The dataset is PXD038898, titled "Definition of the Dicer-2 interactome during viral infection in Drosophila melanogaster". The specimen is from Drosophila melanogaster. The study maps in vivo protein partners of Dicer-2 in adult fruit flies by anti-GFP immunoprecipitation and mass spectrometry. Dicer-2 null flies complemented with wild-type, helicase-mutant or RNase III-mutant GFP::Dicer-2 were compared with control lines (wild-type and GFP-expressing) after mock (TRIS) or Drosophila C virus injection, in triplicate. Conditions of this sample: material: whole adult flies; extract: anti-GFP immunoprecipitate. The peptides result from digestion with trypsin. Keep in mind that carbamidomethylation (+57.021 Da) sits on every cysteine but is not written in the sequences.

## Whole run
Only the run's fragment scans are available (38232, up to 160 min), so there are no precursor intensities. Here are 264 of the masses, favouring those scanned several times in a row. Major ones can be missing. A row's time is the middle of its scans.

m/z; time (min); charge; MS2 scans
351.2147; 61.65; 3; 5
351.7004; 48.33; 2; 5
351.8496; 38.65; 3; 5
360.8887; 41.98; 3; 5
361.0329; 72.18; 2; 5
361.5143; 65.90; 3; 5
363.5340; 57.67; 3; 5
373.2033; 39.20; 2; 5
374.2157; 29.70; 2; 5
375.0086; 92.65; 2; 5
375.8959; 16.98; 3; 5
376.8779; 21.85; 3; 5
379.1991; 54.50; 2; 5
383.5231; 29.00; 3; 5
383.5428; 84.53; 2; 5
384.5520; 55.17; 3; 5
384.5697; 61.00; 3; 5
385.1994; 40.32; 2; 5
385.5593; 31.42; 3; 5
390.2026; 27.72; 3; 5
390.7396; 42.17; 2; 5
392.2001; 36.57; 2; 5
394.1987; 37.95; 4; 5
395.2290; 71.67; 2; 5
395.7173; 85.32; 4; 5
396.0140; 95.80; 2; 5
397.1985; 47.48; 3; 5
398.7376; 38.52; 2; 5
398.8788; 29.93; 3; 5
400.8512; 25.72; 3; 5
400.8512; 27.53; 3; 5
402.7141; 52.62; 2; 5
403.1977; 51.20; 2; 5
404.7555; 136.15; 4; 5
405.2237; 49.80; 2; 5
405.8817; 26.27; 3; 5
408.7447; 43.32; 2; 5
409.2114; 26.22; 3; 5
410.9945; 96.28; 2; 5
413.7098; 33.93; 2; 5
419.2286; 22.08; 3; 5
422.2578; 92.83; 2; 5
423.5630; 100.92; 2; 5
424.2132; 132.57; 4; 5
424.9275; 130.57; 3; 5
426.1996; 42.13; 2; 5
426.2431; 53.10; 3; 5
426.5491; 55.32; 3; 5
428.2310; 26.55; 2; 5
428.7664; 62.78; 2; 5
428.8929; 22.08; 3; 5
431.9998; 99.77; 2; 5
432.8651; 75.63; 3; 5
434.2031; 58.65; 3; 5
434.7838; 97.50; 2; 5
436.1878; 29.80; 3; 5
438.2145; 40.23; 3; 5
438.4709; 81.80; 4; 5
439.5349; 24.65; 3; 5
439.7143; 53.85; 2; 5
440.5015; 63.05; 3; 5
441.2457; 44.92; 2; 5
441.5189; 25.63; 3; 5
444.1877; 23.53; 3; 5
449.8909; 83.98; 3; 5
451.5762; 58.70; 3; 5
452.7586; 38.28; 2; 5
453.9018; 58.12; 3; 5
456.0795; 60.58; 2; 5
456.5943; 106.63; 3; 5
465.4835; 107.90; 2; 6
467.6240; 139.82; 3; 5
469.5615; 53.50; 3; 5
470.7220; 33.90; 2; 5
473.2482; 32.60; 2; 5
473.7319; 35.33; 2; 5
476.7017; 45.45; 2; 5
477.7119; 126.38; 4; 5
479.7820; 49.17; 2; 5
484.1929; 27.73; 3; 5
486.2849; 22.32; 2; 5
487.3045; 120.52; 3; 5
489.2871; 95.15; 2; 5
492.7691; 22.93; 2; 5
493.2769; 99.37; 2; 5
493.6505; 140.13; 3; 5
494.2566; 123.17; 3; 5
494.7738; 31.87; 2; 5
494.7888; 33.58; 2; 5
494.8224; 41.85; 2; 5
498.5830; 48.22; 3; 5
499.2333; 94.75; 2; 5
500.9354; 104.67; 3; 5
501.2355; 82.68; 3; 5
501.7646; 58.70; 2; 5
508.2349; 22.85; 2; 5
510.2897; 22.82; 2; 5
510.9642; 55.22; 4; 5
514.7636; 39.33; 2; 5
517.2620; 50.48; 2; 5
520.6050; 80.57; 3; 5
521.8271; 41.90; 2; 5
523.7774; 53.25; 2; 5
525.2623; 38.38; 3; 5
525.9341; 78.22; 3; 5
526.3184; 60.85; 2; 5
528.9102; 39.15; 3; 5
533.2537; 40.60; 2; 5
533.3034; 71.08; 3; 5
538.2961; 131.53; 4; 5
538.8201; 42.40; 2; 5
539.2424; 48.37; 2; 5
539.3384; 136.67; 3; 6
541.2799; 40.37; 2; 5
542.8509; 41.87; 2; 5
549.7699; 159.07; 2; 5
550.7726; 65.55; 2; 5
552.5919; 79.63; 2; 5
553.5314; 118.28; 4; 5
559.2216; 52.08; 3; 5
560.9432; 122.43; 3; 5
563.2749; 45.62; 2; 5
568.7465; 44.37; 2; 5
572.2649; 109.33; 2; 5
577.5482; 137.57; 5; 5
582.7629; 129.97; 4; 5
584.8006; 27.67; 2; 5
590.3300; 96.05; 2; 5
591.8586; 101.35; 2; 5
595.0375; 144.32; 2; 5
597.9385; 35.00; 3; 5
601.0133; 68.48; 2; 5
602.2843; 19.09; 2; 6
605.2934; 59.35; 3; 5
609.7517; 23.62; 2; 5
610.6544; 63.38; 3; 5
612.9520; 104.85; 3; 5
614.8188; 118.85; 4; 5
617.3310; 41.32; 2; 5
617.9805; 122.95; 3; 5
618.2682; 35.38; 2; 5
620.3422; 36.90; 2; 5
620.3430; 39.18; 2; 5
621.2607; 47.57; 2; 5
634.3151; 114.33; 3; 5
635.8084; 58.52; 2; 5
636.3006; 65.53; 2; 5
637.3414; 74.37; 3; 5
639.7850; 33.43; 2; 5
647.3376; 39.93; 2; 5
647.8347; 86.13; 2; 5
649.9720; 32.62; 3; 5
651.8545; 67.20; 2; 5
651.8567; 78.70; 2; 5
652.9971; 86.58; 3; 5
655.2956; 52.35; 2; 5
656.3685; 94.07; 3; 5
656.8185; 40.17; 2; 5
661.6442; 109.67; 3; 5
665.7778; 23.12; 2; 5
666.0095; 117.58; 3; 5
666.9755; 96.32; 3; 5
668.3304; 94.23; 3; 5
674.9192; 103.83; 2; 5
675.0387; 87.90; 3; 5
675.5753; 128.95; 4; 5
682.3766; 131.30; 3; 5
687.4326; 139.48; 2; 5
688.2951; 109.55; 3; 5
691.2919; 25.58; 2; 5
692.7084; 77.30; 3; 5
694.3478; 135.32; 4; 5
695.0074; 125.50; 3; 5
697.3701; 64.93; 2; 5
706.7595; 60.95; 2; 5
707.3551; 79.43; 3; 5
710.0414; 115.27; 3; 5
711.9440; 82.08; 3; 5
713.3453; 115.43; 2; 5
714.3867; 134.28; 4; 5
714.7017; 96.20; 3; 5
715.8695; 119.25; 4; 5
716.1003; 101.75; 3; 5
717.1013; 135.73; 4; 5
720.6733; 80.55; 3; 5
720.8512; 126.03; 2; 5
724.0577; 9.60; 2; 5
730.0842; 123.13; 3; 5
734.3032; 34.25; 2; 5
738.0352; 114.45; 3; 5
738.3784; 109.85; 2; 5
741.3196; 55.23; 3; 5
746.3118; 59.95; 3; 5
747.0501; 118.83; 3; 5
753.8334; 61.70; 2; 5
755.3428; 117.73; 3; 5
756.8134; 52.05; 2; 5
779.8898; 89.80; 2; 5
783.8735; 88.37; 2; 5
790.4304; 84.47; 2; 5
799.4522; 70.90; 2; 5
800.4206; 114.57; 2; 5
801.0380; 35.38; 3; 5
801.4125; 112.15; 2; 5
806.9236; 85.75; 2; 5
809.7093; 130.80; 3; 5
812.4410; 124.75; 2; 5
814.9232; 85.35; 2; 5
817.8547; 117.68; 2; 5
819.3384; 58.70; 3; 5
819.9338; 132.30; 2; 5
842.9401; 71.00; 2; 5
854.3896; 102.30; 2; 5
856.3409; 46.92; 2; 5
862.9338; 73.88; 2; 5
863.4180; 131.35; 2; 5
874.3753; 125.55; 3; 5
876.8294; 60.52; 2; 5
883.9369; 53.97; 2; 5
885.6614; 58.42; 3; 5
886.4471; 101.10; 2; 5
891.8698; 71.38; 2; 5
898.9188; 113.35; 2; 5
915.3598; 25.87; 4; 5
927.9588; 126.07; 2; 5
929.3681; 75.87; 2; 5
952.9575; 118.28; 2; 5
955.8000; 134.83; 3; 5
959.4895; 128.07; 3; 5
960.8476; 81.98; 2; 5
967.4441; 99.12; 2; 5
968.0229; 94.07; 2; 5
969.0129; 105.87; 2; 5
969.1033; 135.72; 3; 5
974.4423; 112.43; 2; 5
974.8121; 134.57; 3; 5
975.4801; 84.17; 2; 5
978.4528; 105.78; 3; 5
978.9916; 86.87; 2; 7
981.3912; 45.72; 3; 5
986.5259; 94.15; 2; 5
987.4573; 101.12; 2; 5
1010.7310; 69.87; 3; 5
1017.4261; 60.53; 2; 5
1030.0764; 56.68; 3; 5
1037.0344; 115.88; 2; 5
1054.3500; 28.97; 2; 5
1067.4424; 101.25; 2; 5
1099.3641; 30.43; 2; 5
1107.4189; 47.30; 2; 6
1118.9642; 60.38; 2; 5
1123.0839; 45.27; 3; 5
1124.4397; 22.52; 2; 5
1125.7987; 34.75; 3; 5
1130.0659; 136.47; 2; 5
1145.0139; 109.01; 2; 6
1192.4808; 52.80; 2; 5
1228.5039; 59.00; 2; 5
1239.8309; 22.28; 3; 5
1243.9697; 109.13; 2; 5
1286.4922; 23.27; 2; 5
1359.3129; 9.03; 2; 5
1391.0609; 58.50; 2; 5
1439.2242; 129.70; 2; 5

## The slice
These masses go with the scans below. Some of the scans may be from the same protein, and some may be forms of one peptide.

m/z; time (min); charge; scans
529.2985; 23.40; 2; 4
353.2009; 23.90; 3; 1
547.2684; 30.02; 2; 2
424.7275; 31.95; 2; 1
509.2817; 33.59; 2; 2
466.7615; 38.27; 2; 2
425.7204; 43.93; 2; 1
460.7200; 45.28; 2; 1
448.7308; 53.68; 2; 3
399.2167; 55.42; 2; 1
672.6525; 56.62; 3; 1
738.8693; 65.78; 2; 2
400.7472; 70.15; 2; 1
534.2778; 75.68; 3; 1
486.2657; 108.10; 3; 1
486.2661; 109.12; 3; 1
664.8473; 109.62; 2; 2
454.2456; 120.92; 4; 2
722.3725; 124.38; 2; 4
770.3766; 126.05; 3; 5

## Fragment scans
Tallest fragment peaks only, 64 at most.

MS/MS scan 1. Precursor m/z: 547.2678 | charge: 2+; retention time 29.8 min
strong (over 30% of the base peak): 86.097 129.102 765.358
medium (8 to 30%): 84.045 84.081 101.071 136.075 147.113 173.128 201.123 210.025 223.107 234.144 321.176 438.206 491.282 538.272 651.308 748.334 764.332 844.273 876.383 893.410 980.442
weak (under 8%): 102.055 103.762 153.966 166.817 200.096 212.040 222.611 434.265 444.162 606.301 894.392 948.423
Plausible peptides:
1) LSQNCGLSSK - high, 99%
Assignments:
84.045  imm. Q-NH3
84.081  imm. K-NH3
86.097  imm. L/I
101.071  imm. Q
129.102  y1-H2O
147.113  y1
173.128  a2
201.123  b2
234.144  y2
321.176  y3
434.265  y4
438.206  y8-H2O++
491.282  y5
651.308  y6
748.334  y7-NH3
765.358  y7
876.383  y8-NH3
893.410  y8
980.442  y9

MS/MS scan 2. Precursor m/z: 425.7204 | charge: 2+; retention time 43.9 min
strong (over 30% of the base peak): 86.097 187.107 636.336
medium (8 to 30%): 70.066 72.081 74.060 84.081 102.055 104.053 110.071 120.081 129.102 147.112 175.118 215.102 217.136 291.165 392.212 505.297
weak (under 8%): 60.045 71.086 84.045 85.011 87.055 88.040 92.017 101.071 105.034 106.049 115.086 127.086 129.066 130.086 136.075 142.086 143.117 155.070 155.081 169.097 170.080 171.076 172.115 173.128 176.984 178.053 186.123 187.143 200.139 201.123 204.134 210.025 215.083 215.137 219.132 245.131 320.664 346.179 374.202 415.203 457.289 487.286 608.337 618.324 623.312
Plausible peptides:
1) DVMLTSGK - high, 99%
Assignments:
60.045  imm. S
72.081  imm. V
74.060  imm. T
84.081  imm. K-NH3
86.097  imm. L/I
88.040  a1
104.053  imm. M
129.102  y1-H2O
130.086  y1-NH3
147.112  y1
186.123  y2-H2O
187.107  a2
187.143  int. LT-CO
204.134  y2
215.102  b2
215.137  int. LT
217.136  int. ML-CO
245.131  int. ML
291.165  y3
346.179  int. MLT
374.202  y4-H2O
392.212  y4
487.286  y5-H2O
505.297  y5
618.324  y6-H2O
636.336  y6

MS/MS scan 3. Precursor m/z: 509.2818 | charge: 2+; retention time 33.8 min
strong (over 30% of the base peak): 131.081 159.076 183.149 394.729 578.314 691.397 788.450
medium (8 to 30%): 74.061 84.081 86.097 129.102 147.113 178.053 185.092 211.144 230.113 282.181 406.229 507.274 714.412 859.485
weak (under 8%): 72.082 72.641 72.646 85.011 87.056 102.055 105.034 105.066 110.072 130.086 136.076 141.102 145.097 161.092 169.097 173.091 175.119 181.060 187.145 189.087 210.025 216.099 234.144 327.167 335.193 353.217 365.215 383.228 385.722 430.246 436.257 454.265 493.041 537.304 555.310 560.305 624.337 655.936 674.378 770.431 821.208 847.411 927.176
Plausible peptides:
1) SAAPLATATSK - high, 99%
Assignments:
74.061  imm. T
84.081  imm. K-NH3
86.097  imm. L/I
129.102  y1-H2O
130.086  y1-NH3
131.081  a2
141.102  int. AP-CO
145.097  int. AT-CO
147.113  y1
159.076  b2
161.092  int. TS-CO
169.097  int. AP
173.091  int. AT
183.149  int. PL-CO
189.087  int. TS
211.144  int. PL
230.113  b3
234.144  y2
282.181  int. APL
327.167  b4
335.193  y3
353.217  int. AAPL
383.228  int. PLAT
385.722  y8-H2O++
394.729  y8++
406.229  y4
430.246  y9++
454.265  int. PLATA
507.274  y5
555.310  int. PLATAT
560.305  y6-H2O
578.314  y6
674.378  y7-NH3
691.397  y7
788.450  y8
859.485  y9

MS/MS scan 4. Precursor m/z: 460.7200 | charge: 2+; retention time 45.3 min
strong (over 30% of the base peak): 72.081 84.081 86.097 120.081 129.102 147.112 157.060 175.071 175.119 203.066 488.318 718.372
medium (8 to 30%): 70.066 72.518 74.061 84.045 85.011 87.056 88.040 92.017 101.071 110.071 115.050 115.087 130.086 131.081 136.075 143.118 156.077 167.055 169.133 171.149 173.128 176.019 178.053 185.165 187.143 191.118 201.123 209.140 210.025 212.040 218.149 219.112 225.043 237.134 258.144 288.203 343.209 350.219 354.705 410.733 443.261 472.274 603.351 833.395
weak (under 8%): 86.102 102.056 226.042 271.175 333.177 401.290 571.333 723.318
Plausible peptides:
1) SDDDSIIR - high, 99%
Assignments:
86.097  imm. L/I
88.040  imm. D
175.071  a2
175.119  y1
203.066  b2
271.175  y2-NH3
288.203  y2
401.290  y3
488.318  y4
603.351  y5
718.372  y6
833.395  y7

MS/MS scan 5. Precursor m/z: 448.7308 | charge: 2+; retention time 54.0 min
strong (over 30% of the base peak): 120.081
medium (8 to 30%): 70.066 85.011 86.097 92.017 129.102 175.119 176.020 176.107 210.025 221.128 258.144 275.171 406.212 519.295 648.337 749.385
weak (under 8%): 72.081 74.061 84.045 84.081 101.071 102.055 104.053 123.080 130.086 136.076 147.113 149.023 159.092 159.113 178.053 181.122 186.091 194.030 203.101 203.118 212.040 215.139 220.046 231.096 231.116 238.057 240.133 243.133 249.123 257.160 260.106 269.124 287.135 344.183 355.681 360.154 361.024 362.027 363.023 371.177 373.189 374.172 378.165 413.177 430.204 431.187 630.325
Plausible peptides:
1) FTEIMQK - high, 99%
Assignments:
74.061  imm. T
84.045  imm. E-H2O
84.081  imm. K-NH3
86.097  imm. L/I
101.071  imm. Q
102.055  imm. E
104.053  imm. M
120.081  imm. F
129.102  y1-H2O
130.086  y1-NH3
147.113  y1
203.101  int. TE-CO
215.139  int. EI-CO
221.128  a2
231.096  int. TE
243.133  int. EI
249.123  b2
257.160  y2-H2O
258.144  y2-NH3
260.106  int. MQ
275.171  y2
344.183  int. TEI
360.154  b3-H2O
373.189  int. IMQ
374.172  int. EIM
378.165  b3
406.212  y3
519.295  y4
630.325  y5-H2O
648.337  y5
749.385  y6

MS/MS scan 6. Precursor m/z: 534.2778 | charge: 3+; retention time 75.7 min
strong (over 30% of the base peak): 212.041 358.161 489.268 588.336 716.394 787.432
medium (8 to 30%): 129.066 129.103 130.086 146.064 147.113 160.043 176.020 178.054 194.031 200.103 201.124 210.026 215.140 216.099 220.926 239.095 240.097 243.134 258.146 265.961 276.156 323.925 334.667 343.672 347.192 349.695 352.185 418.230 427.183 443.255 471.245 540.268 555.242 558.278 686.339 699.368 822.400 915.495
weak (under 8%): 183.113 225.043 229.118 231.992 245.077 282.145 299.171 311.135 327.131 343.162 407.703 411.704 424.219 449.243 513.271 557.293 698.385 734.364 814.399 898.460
Plausible peptides:
1) IEDLSQQAQVAAAEK - high, 99%
Assignments:
129.103  y1-H2O
130.086  y1-NH3
147.113  y1
183.113  int. LS-H2O
200.103  int. QA
201.124  int. LS
215.140  a2
216.099  int. SQ
229.118  int. DL
243.134  b2
245.077  int. ED
258.146  y2-H2O
276.156  y2
299.171  int. AQV
343.162  int. AAAE
347.192  y3
349.695  y7-H2O++
358.161  b3
418.230  y4
449.243  y9-H2O++
471.245  b4
489.268  y5
513.271  y10-H2O++
540.268  b5-H2O
558.278  b5
588.336  y6
686.339  b6
698.385  y7-H2O
699.368  y7-NH3
716.394  y7
787.432  y8
814.399  b7
898.460  y9-NH3
915.495  y9

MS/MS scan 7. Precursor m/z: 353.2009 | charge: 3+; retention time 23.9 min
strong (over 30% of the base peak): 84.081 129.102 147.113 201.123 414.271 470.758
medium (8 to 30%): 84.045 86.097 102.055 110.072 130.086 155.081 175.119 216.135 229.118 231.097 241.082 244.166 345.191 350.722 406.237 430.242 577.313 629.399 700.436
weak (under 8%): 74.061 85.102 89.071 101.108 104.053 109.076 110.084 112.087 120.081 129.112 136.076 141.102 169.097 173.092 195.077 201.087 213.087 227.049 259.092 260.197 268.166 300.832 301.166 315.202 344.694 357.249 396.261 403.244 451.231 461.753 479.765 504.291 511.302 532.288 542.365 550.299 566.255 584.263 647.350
Plausible peptides:
1) VEEASKGPLK - high, 99%
Assignments:
74.061  y1++
84.045  imm. E-H2O
84.081  imm. K-NH3
86.097  imm. L/I
101.108  imm. K
102.055  imm. E
129.102  y1-H2O
130.086  y1-NH3
147.113  y1
201.123  a2
229.118  b2
260.197  y2
268.166  int. GPL
315.202  y6++
350.722  y7++
357.249  y3
396.261  y4-H2O
406.237  y8-H2O++
414.271  y4
470.758  y9-H2O++
479.765  y9++
542.365  y5
629.399  y6
700.436  y7

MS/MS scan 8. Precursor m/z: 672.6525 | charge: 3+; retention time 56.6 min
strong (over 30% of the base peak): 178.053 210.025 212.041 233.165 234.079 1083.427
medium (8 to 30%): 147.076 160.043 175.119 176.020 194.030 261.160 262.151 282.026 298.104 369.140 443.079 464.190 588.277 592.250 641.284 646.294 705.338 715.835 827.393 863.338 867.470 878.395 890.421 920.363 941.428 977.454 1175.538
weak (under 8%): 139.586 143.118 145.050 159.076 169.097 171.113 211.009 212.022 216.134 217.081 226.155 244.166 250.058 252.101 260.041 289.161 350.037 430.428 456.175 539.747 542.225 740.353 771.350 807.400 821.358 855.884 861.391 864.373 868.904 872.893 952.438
Plausible peptides:
1) LGTGQESPAPHNSVSYESR - high, 99%
Assignments:
143.118  a2
171.113  b2
175.119  y1
244.166  a3
262.151  y2
539.747  y9++
588.277  y10++
641.284  y5
715.835  y13++
740.353  y6
771.350  y14-H2O++
827.393  y7
864.373  y16-NH3++
868.904  b17-H2O++
872.893  y16++
941.428  y8
1175.538  y10

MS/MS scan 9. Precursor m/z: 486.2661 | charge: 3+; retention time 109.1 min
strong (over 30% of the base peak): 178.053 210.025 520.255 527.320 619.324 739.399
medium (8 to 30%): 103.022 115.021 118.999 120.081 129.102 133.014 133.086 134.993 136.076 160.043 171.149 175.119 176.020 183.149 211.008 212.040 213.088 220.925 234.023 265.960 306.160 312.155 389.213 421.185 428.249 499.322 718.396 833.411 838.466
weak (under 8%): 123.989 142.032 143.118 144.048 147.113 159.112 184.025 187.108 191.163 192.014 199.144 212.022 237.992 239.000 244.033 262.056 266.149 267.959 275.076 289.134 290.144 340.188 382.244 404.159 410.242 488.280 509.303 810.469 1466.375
Plausible peptides:
1) KIADVPDVVVDRM - high, 99%
Assignments:
171.149  int. VV-CO
199.144  int. VV
213.088  int. PD
289.134  y2-NH3
306.160  y2
312.155  int. DVP
404.159  y3-NH3
410.242  b4-H2O
421.185  y3
428.249  b4
499.322  a5
509.303  b5-H2O
520.255  y4
527.320  b5
619.324  y5
718.396  y6
739.399  b7
810.469  a8
833.411  y7
838.466  b8

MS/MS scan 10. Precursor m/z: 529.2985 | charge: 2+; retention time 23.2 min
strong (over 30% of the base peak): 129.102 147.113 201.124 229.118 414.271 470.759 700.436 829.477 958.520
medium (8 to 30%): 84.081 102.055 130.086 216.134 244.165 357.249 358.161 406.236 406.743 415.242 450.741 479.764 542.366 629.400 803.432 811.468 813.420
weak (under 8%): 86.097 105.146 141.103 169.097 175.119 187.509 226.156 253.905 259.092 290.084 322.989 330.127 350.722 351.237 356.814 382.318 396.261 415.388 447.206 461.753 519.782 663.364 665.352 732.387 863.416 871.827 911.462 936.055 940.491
The same neutral mass as scan 7, at another charge. Shared peaks include that scan's y1, y3, y4, y5, y6, y7, y7++ and y9++.
Plausible peptides:
1) VEEASKGPLK - high, 99%
Assignments:
84.081  imm. K-NH3
86.097  imm. L/I
102.055  imm. E
129.102  y1-H2O
130.086  y1-NH3
147.113  y1
201.124  a2
216.134  int. SK
229.118  b2
259.092  int. EE
330.127  int. EEA
350.722  y7++
357.249  y3
358.161  b3
396.261  y4-H2O
406.236  y8-H2O++
414.271  y4
415.242  y8++
470.759  y9-H2O++
479.764  y9++
542.366  y5
629.400  y6
700.436  y7
811.468  y8-H2O
829.477  y8
958.520  y9

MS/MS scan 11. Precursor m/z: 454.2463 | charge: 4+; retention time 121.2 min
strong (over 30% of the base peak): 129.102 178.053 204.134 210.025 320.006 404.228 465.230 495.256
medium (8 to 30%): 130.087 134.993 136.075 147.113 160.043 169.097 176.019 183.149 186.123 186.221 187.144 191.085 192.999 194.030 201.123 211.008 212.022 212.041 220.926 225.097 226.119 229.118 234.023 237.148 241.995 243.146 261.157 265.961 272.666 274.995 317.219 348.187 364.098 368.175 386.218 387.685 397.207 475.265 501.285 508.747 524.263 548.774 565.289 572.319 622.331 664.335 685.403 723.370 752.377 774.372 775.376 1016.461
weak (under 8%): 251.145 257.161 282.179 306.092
Plausible peptides:
1) AGKFPALLSHQESMIGK - high, 99%
Assignments:
129.102  y1-H2O
130.087  y1-NH3
147.113  y1
186.123  y2-H2O
204.134  y2
251.145  b5++
257.161  b3
282.179  int. PAL
317.219  y3
386.218  b4-H2O
404.228  b4
465.230  y8++
501.285  b5
508.747  y9++
565.289  y10++
572.319  b6
664.335  y6
685.403  b7

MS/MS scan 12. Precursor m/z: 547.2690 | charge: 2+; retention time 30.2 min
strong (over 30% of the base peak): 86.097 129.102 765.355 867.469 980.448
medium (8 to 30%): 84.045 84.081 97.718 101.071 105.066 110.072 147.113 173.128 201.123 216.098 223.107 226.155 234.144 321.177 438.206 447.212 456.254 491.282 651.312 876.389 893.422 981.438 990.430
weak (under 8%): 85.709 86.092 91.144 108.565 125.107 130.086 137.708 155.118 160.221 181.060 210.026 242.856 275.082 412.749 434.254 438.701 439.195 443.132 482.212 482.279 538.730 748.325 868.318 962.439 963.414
The same precursor as scan 1 and at about the same time. The peaks in common include that scan's y1, y2, y3, y5, y6, y7, y8 and y9.
Plausible peptides:
1) LSQNCGLSSK - high, 99%
Assignments:
84.045  imm. Q-NH3
84.081  imm. K-NH3
86.097  imm. L/I
101.071  imm. Q
129.102  y1-H2O
130.086  y1-NH3
147.113  y1
173.128  a2
201.123  b2
216.098  int. SQ
234.144  y2
275.082  int. NC
321.177  y3
438.206  y8-H2O++
438.701  y8-NH3++
447.212  y8++
482.212  y9-NH3++
491.282  y5
651.312  y6
748.325  y7-NH3
765.355  y7
876.389  y8-NH3
893.422  y8
962.439  y9-H2O
963.414  y9-NH3
980.448  y9

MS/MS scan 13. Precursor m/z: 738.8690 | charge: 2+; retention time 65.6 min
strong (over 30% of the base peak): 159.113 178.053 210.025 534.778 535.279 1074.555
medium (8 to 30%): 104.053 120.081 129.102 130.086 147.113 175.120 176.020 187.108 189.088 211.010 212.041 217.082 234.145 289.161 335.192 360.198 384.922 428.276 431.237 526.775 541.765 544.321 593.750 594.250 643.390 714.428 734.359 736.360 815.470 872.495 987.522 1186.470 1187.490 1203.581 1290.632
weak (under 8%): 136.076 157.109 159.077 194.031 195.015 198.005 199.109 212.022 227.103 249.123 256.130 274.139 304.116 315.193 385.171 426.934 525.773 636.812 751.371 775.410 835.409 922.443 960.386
Plausible peptides:
1) SVSESDGTAVIAAGGR - high, 99%
Assignments:
157.109  y1-H2O
159.113  a2
175.120  y1
187.108  b2
256.130  b3-H2O
274.139  b3
289.161  y3
304.116  int. SES
360.198  y4
385.171  b4-H2O
431.237  y5
544.321  y6
636.812  y14-H2O++
643.390  y7
714.428  y8
815.470  y9
872.495  y10
987.522  y11
1074.555  y12
1203.581  y13
1290.632  y14

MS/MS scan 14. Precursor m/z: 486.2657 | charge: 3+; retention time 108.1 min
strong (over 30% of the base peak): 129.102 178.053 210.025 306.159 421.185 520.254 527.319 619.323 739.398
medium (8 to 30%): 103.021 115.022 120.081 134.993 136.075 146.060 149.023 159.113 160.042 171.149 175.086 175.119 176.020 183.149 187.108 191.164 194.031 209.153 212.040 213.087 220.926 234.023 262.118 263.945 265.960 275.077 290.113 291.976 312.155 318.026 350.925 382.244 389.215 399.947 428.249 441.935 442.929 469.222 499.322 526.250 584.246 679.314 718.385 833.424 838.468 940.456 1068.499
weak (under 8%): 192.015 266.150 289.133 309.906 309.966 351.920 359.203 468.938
The same precursor as scan 9. The peaks in common include scan 9's b7, b8, y2, y3, y4, y5, y6 and y7.
Plausible peptides:
1) KIADVPDVVVDRM - high, 99%
Assignments:
289.133  y2-NH3
306.159  y2
312.155  int. DVP
421.185  y3
428.249  b4
499.322  a5
520.254  y4
527.319  b5
619.323  y5
718.385  y6
739.398  b7
833.424  y7
838.468  b8

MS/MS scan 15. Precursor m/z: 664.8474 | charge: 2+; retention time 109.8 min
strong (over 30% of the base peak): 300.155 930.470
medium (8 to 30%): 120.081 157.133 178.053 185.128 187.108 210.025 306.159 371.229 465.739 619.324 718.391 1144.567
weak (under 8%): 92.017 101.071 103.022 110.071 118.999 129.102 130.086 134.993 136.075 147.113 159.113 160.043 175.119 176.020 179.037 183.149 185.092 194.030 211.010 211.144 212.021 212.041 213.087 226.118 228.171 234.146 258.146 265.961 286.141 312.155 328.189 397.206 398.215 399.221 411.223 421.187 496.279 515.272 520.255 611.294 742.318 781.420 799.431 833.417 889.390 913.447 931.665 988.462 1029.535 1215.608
Relative to scan 14, the neutral mass is about 128.10 Da lighter. Shared peaks include that scan's y2, y3, y4, y5, y6 and y7. Moved by the same mass: scan 14's b4 to 300.155 (b3 here), b5 to 399.221 (b4 here).
Plausible peptides:
1) IADVPDVVVDRM - high, 99%
Assignments:
157.133  a2
185.092  int. PD-CO
185.128  b2
213.087  int. PD
286.141  int. ADV
300.155  b3
306.159  y2
312.155  int. DVP
371.229  a4
399.221  b4
411.223  int. VPDV
421.187  y3
465.739  y8++
496.279  b5
515.272  y9++
520.255  y4
619.324  y5
718.391  y6
833.417  y7
913.447  y8-NH3
930.470  y8
1029.535  y9
1144.567  y10
1215.608  y11

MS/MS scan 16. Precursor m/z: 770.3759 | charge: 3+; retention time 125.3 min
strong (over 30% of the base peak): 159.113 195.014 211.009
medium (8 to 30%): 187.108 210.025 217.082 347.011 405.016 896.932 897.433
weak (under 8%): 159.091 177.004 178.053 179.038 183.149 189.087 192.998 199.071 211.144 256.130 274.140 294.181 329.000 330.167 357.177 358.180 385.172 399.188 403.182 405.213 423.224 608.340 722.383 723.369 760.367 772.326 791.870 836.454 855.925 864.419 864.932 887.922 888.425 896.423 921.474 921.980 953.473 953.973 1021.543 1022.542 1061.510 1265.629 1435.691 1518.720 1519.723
Plausible peptides:
1) ESVYDAAGQHTFLVPVDEGFK - low, 40%
Assignments:
189.087  a2
199.071  b2-H2O
217.082  b2
294.181  y2
1518.720  b14
1519.723  b14 isotope

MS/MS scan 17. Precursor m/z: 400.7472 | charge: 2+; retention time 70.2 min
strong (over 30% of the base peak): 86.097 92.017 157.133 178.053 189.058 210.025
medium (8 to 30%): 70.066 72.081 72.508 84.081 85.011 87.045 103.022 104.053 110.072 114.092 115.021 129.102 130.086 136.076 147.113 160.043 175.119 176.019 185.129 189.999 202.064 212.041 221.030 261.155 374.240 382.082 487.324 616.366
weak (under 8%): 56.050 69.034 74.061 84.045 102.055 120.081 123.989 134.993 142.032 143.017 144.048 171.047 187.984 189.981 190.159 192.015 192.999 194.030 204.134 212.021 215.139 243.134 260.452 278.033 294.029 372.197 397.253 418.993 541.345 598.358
Plausible peptides:
1) AIELLGGK - high, 99%
Assignments:
84.045  imm. E-H2O
84.081  imm. K-NH3
86.097  imm. L/I
102.055  imm. E
129.102  y1-H2O
130.086  y1-NH3
147.113  y1
157.133  a2
185.129  b2
204.134  y2
261.155  y3
374.240  y4
487.324  y5
598.358  y6-H2O
616.366  y6

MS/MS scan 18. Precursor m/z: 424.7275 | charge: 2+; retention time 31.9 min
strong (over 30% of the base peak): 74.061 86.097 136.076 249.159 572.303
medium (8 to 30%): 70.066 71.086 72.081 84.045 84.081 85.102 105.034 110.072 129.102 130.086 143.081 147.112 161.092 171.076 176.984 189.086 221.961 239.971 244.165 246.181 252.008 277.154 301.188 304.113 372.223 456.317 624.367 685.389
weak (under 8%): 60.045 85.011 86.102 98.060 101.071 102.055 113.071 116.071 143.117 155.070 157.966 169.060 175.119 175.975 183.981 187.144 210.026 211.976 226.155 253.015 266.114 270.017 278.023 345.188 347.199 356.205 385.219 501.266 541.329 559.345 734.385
Plausible peptides:
1) YIAEAGPK - high, 99%
Assignments:
70.066  imm. P
84.045  imm. E-H2O
84.081  imm. K-NH3
86.097  imm. L/I
102.055  imm. E
129.102  y1-H2O
130.086  y1-NH3
136.076  imm. Y
147.112  y1
226.155  y2-H2O
244.165  y2
249.159  a2
277.154  b2
301.188  y3
372.223  y4
501.266  y5
572.303  y6
685.389  y7

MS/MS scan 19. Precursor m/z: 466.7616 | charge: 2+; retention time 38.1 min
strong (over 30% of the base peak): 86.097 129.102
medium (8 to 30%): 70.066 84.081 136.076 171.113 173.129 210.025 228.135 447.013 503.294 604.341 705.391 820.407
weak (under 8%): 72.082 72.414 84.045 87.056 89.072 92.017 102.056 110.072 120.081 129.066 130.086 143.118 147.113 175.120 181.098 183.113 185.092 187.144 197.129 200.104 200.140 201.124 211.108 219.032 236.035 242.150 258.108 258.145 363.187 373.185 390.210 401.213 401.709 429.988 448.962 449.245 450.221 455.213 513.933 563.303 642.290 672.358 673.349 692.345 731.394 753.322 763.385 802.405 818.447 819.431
Plausible peptides:
1) LNTTITNR - high, 99%
Assignments:
86.097  imm. L/I
87.056  imm. N
175.120  y1
200.140  a2
211.108  b2-NH3
228.135  b2
373.185  y3-NH3
390.210  y3
401.213  y7-H2O++
401.709  y7-NH3++
503.294  y4
604.341  y5
705.391  y6
802.405  y7-NH3
819.431  y7

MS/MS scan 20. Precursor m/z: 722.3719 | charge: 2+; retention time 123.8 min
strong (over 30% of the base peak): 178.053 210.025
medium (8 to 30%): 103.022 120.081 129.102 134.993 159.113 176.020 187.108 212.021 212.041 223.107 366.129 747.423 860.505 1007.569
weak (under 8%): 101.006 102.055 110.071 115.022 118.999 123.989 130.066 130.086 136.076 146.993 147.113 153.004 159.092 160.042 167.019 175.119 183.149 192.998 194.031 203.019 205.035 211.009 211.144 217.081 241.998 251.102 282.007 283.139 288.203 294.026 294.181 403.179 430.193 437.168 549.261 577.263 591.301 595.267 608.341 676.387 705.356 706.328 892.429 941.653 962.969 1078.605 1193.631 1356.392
Plausible peptides:
1) SYDAFLASESLIK - high, 99%
Assignments:
102.055  imm. E
120.081  imm. F
129.102  y1-H2O
130.086  y1-NH3
136.076  imm. Y
147.113  y1
223.107  a2
251.102  b2
366.129  b3
437.168  b4
676.387  y6
747.423  y7
860.505  y8
1007.569  y9
1078.605  y10
1193.631  y11

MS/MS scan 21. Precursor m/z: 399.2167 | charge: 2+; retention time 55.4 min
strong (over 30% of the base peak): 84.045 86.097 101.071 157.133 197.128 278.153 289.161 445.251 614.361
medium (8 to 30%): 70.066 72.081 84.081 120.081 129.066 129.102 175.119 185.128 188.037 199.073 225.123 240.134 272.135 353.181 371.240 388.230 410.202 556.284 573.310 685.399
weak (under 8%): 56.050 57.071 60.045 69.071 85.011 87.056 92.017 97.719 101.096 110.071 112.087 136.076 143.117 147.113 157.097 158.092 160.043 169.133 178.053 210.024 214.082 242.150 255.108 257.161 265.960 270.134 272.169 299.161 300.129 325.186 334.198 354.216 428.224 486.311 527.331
Plausible peptides:
1) [-17.0265]-QIQGVNR - high, 99%
Assignments:
72.081  imm. V
84.045  a1
86.097  imm. L/I
87.056  imm. N
101.071  imm. Q
112.087  imm. R-NH3
129.102  int. GV-CO
157.097  int. GV
158.092  y1-NH3
175.119  y1
197.128  a2
225.123  b2
242.150  int. IQ
272.135  y2-NH3
289.161  y2
325.186  a3
353.181  b3
388.230  y3
410.202  b4
428.224  y4-NH3
445.251  y4
556.284  y5-NH3
573.310  y5

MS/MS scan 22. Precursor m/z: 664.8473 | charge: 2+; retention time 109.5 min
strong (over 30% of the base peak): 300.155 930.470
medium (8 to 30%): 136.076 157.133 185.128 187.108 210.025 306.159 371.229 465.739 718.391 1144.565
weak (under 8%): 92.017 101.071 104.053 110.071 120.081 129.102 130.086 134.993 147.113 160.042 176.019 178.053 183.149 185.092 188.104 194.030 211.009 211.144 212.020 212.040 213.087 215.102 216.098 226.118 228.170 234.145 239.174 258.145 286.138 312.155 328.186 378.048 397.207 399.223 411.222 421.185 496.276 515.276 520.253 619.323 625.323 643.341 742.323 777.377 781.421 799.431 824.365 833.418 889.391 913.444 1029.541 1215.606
Same precursor as scan 15 and at about the same time. Recurring here: scan 15's y6, y7, y8, y8++, y9, y9++, y10 and y11.
Plausible peptides:
1) IADVPDVVVDRM - high, 99%
Assignments:
104.053  imm. M
157.133  a2
185.092  int. PD-CO
185.128  b2
187.108  int. DV-CO
213.087  int. PD
215.102  int. DV
286.138  int. ADV
300.155  b3
306.159  y2
312.155  int. DVP
371.229  a4
399.223  b4
411.222  int. VPDV
421.185  y3
465.739  y8++
496.276  b5
515.276  y9++
520.253  y4
619.323  y5
718.391  y6
833.418  y7
913.444  y8-NH3
930.470  y8
1029.541  y9
1144.565  y10
1215.606  y11

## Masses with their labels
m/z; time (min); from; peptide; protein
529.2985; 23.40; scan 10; VEEASKGPLK; Gapdh1
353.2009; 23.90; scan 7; VEEASKGPLK; Gapdh1
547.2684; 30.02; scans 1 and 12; LSQNCGLSSK; Prp4k
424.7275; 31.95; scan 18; YIAEAGPK; FASN1
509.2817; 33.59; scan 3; SAAPLATATSK; Prp4k
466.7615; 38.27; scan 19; LNTTITNR; larp
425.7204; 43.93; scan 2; DVMLTSGK; FASN1
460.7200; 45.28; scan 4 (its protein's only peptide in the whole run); SDDDSIIR; dNAT1 (rests on one peptide)
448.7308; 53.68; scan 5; FTEIMQK; Prp4k
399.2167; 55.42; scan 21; [-17.0265]-QIQGVNR; Nacalpha
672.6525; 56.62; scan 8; LGTGQESPAPHNSVSYESR; Prp4k
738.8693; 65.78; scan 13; SVSESDGTAVIAAGGR; larp
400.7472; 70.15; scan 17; AIELLGGK; Fum1
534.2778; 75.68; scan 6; IEDLSQQAQVAAAEK; Nacalpha
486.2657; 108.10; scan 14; KIADVPDVVVDRM; SERCA
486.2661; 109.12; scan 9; KIADVPDVVVDRM; SERCA
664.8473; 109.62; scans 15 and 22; IADVPDVVVDRM; SERCA
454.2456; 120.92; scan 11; AGKFPALLSHQESMIGK; RpL10Ab
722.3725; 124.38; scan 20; SYDAFLASESLIK; RpL10Ab
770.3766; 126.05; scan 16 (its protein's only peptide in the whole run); ESVYDAAGQHTFLVPVDEGFK (only a guess); Fas1, if the peptide is right (rests on one peptide)

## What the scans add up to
- Scans 1, 3, 5, 8 and 12: 4 peptides of Serine/threonine-protein kinase PRP4 homolog (Prp4k, X2JAG8). These scans cover residues 76-92, 220-230 and 461-479 of its 912 residues.
- Scans 2 and 18: 2 peptides of Fatty acid synthase (FASN1, B7Z001). These scans cover residues 826-833 and 1604-1611 of its 2540 residues.
- Scans 6 and 21: 2 peptides of Nascent polypeptide-associated complex subunit alpha (Nacalpha, Q94518). These scans cover residues 87-93 and 128-142 of its 217 residues.
- Scans 9, 14, 15 and 22: 2 peptides of Isoform A of Calcium-transporting ATPase sarcoplasmic/endoplasmic reticulum type (SERCA, P22700-2). These scans cover residues 990-1002 of its 1002 residues.
- Scans 11 and 20: 2 peptides of Large ribosomal subunit protein uL1 (RpL10Ab, Q9VTP4). These scans cover residues 106-118 and 131-147 of its 217 residues.
- Scans 13 and 19: 2 peptides of La-related protein 1 (larp, Q9VAW5). These scans cover residues 1510-1525 and 1527-1534 of its 1673 residues.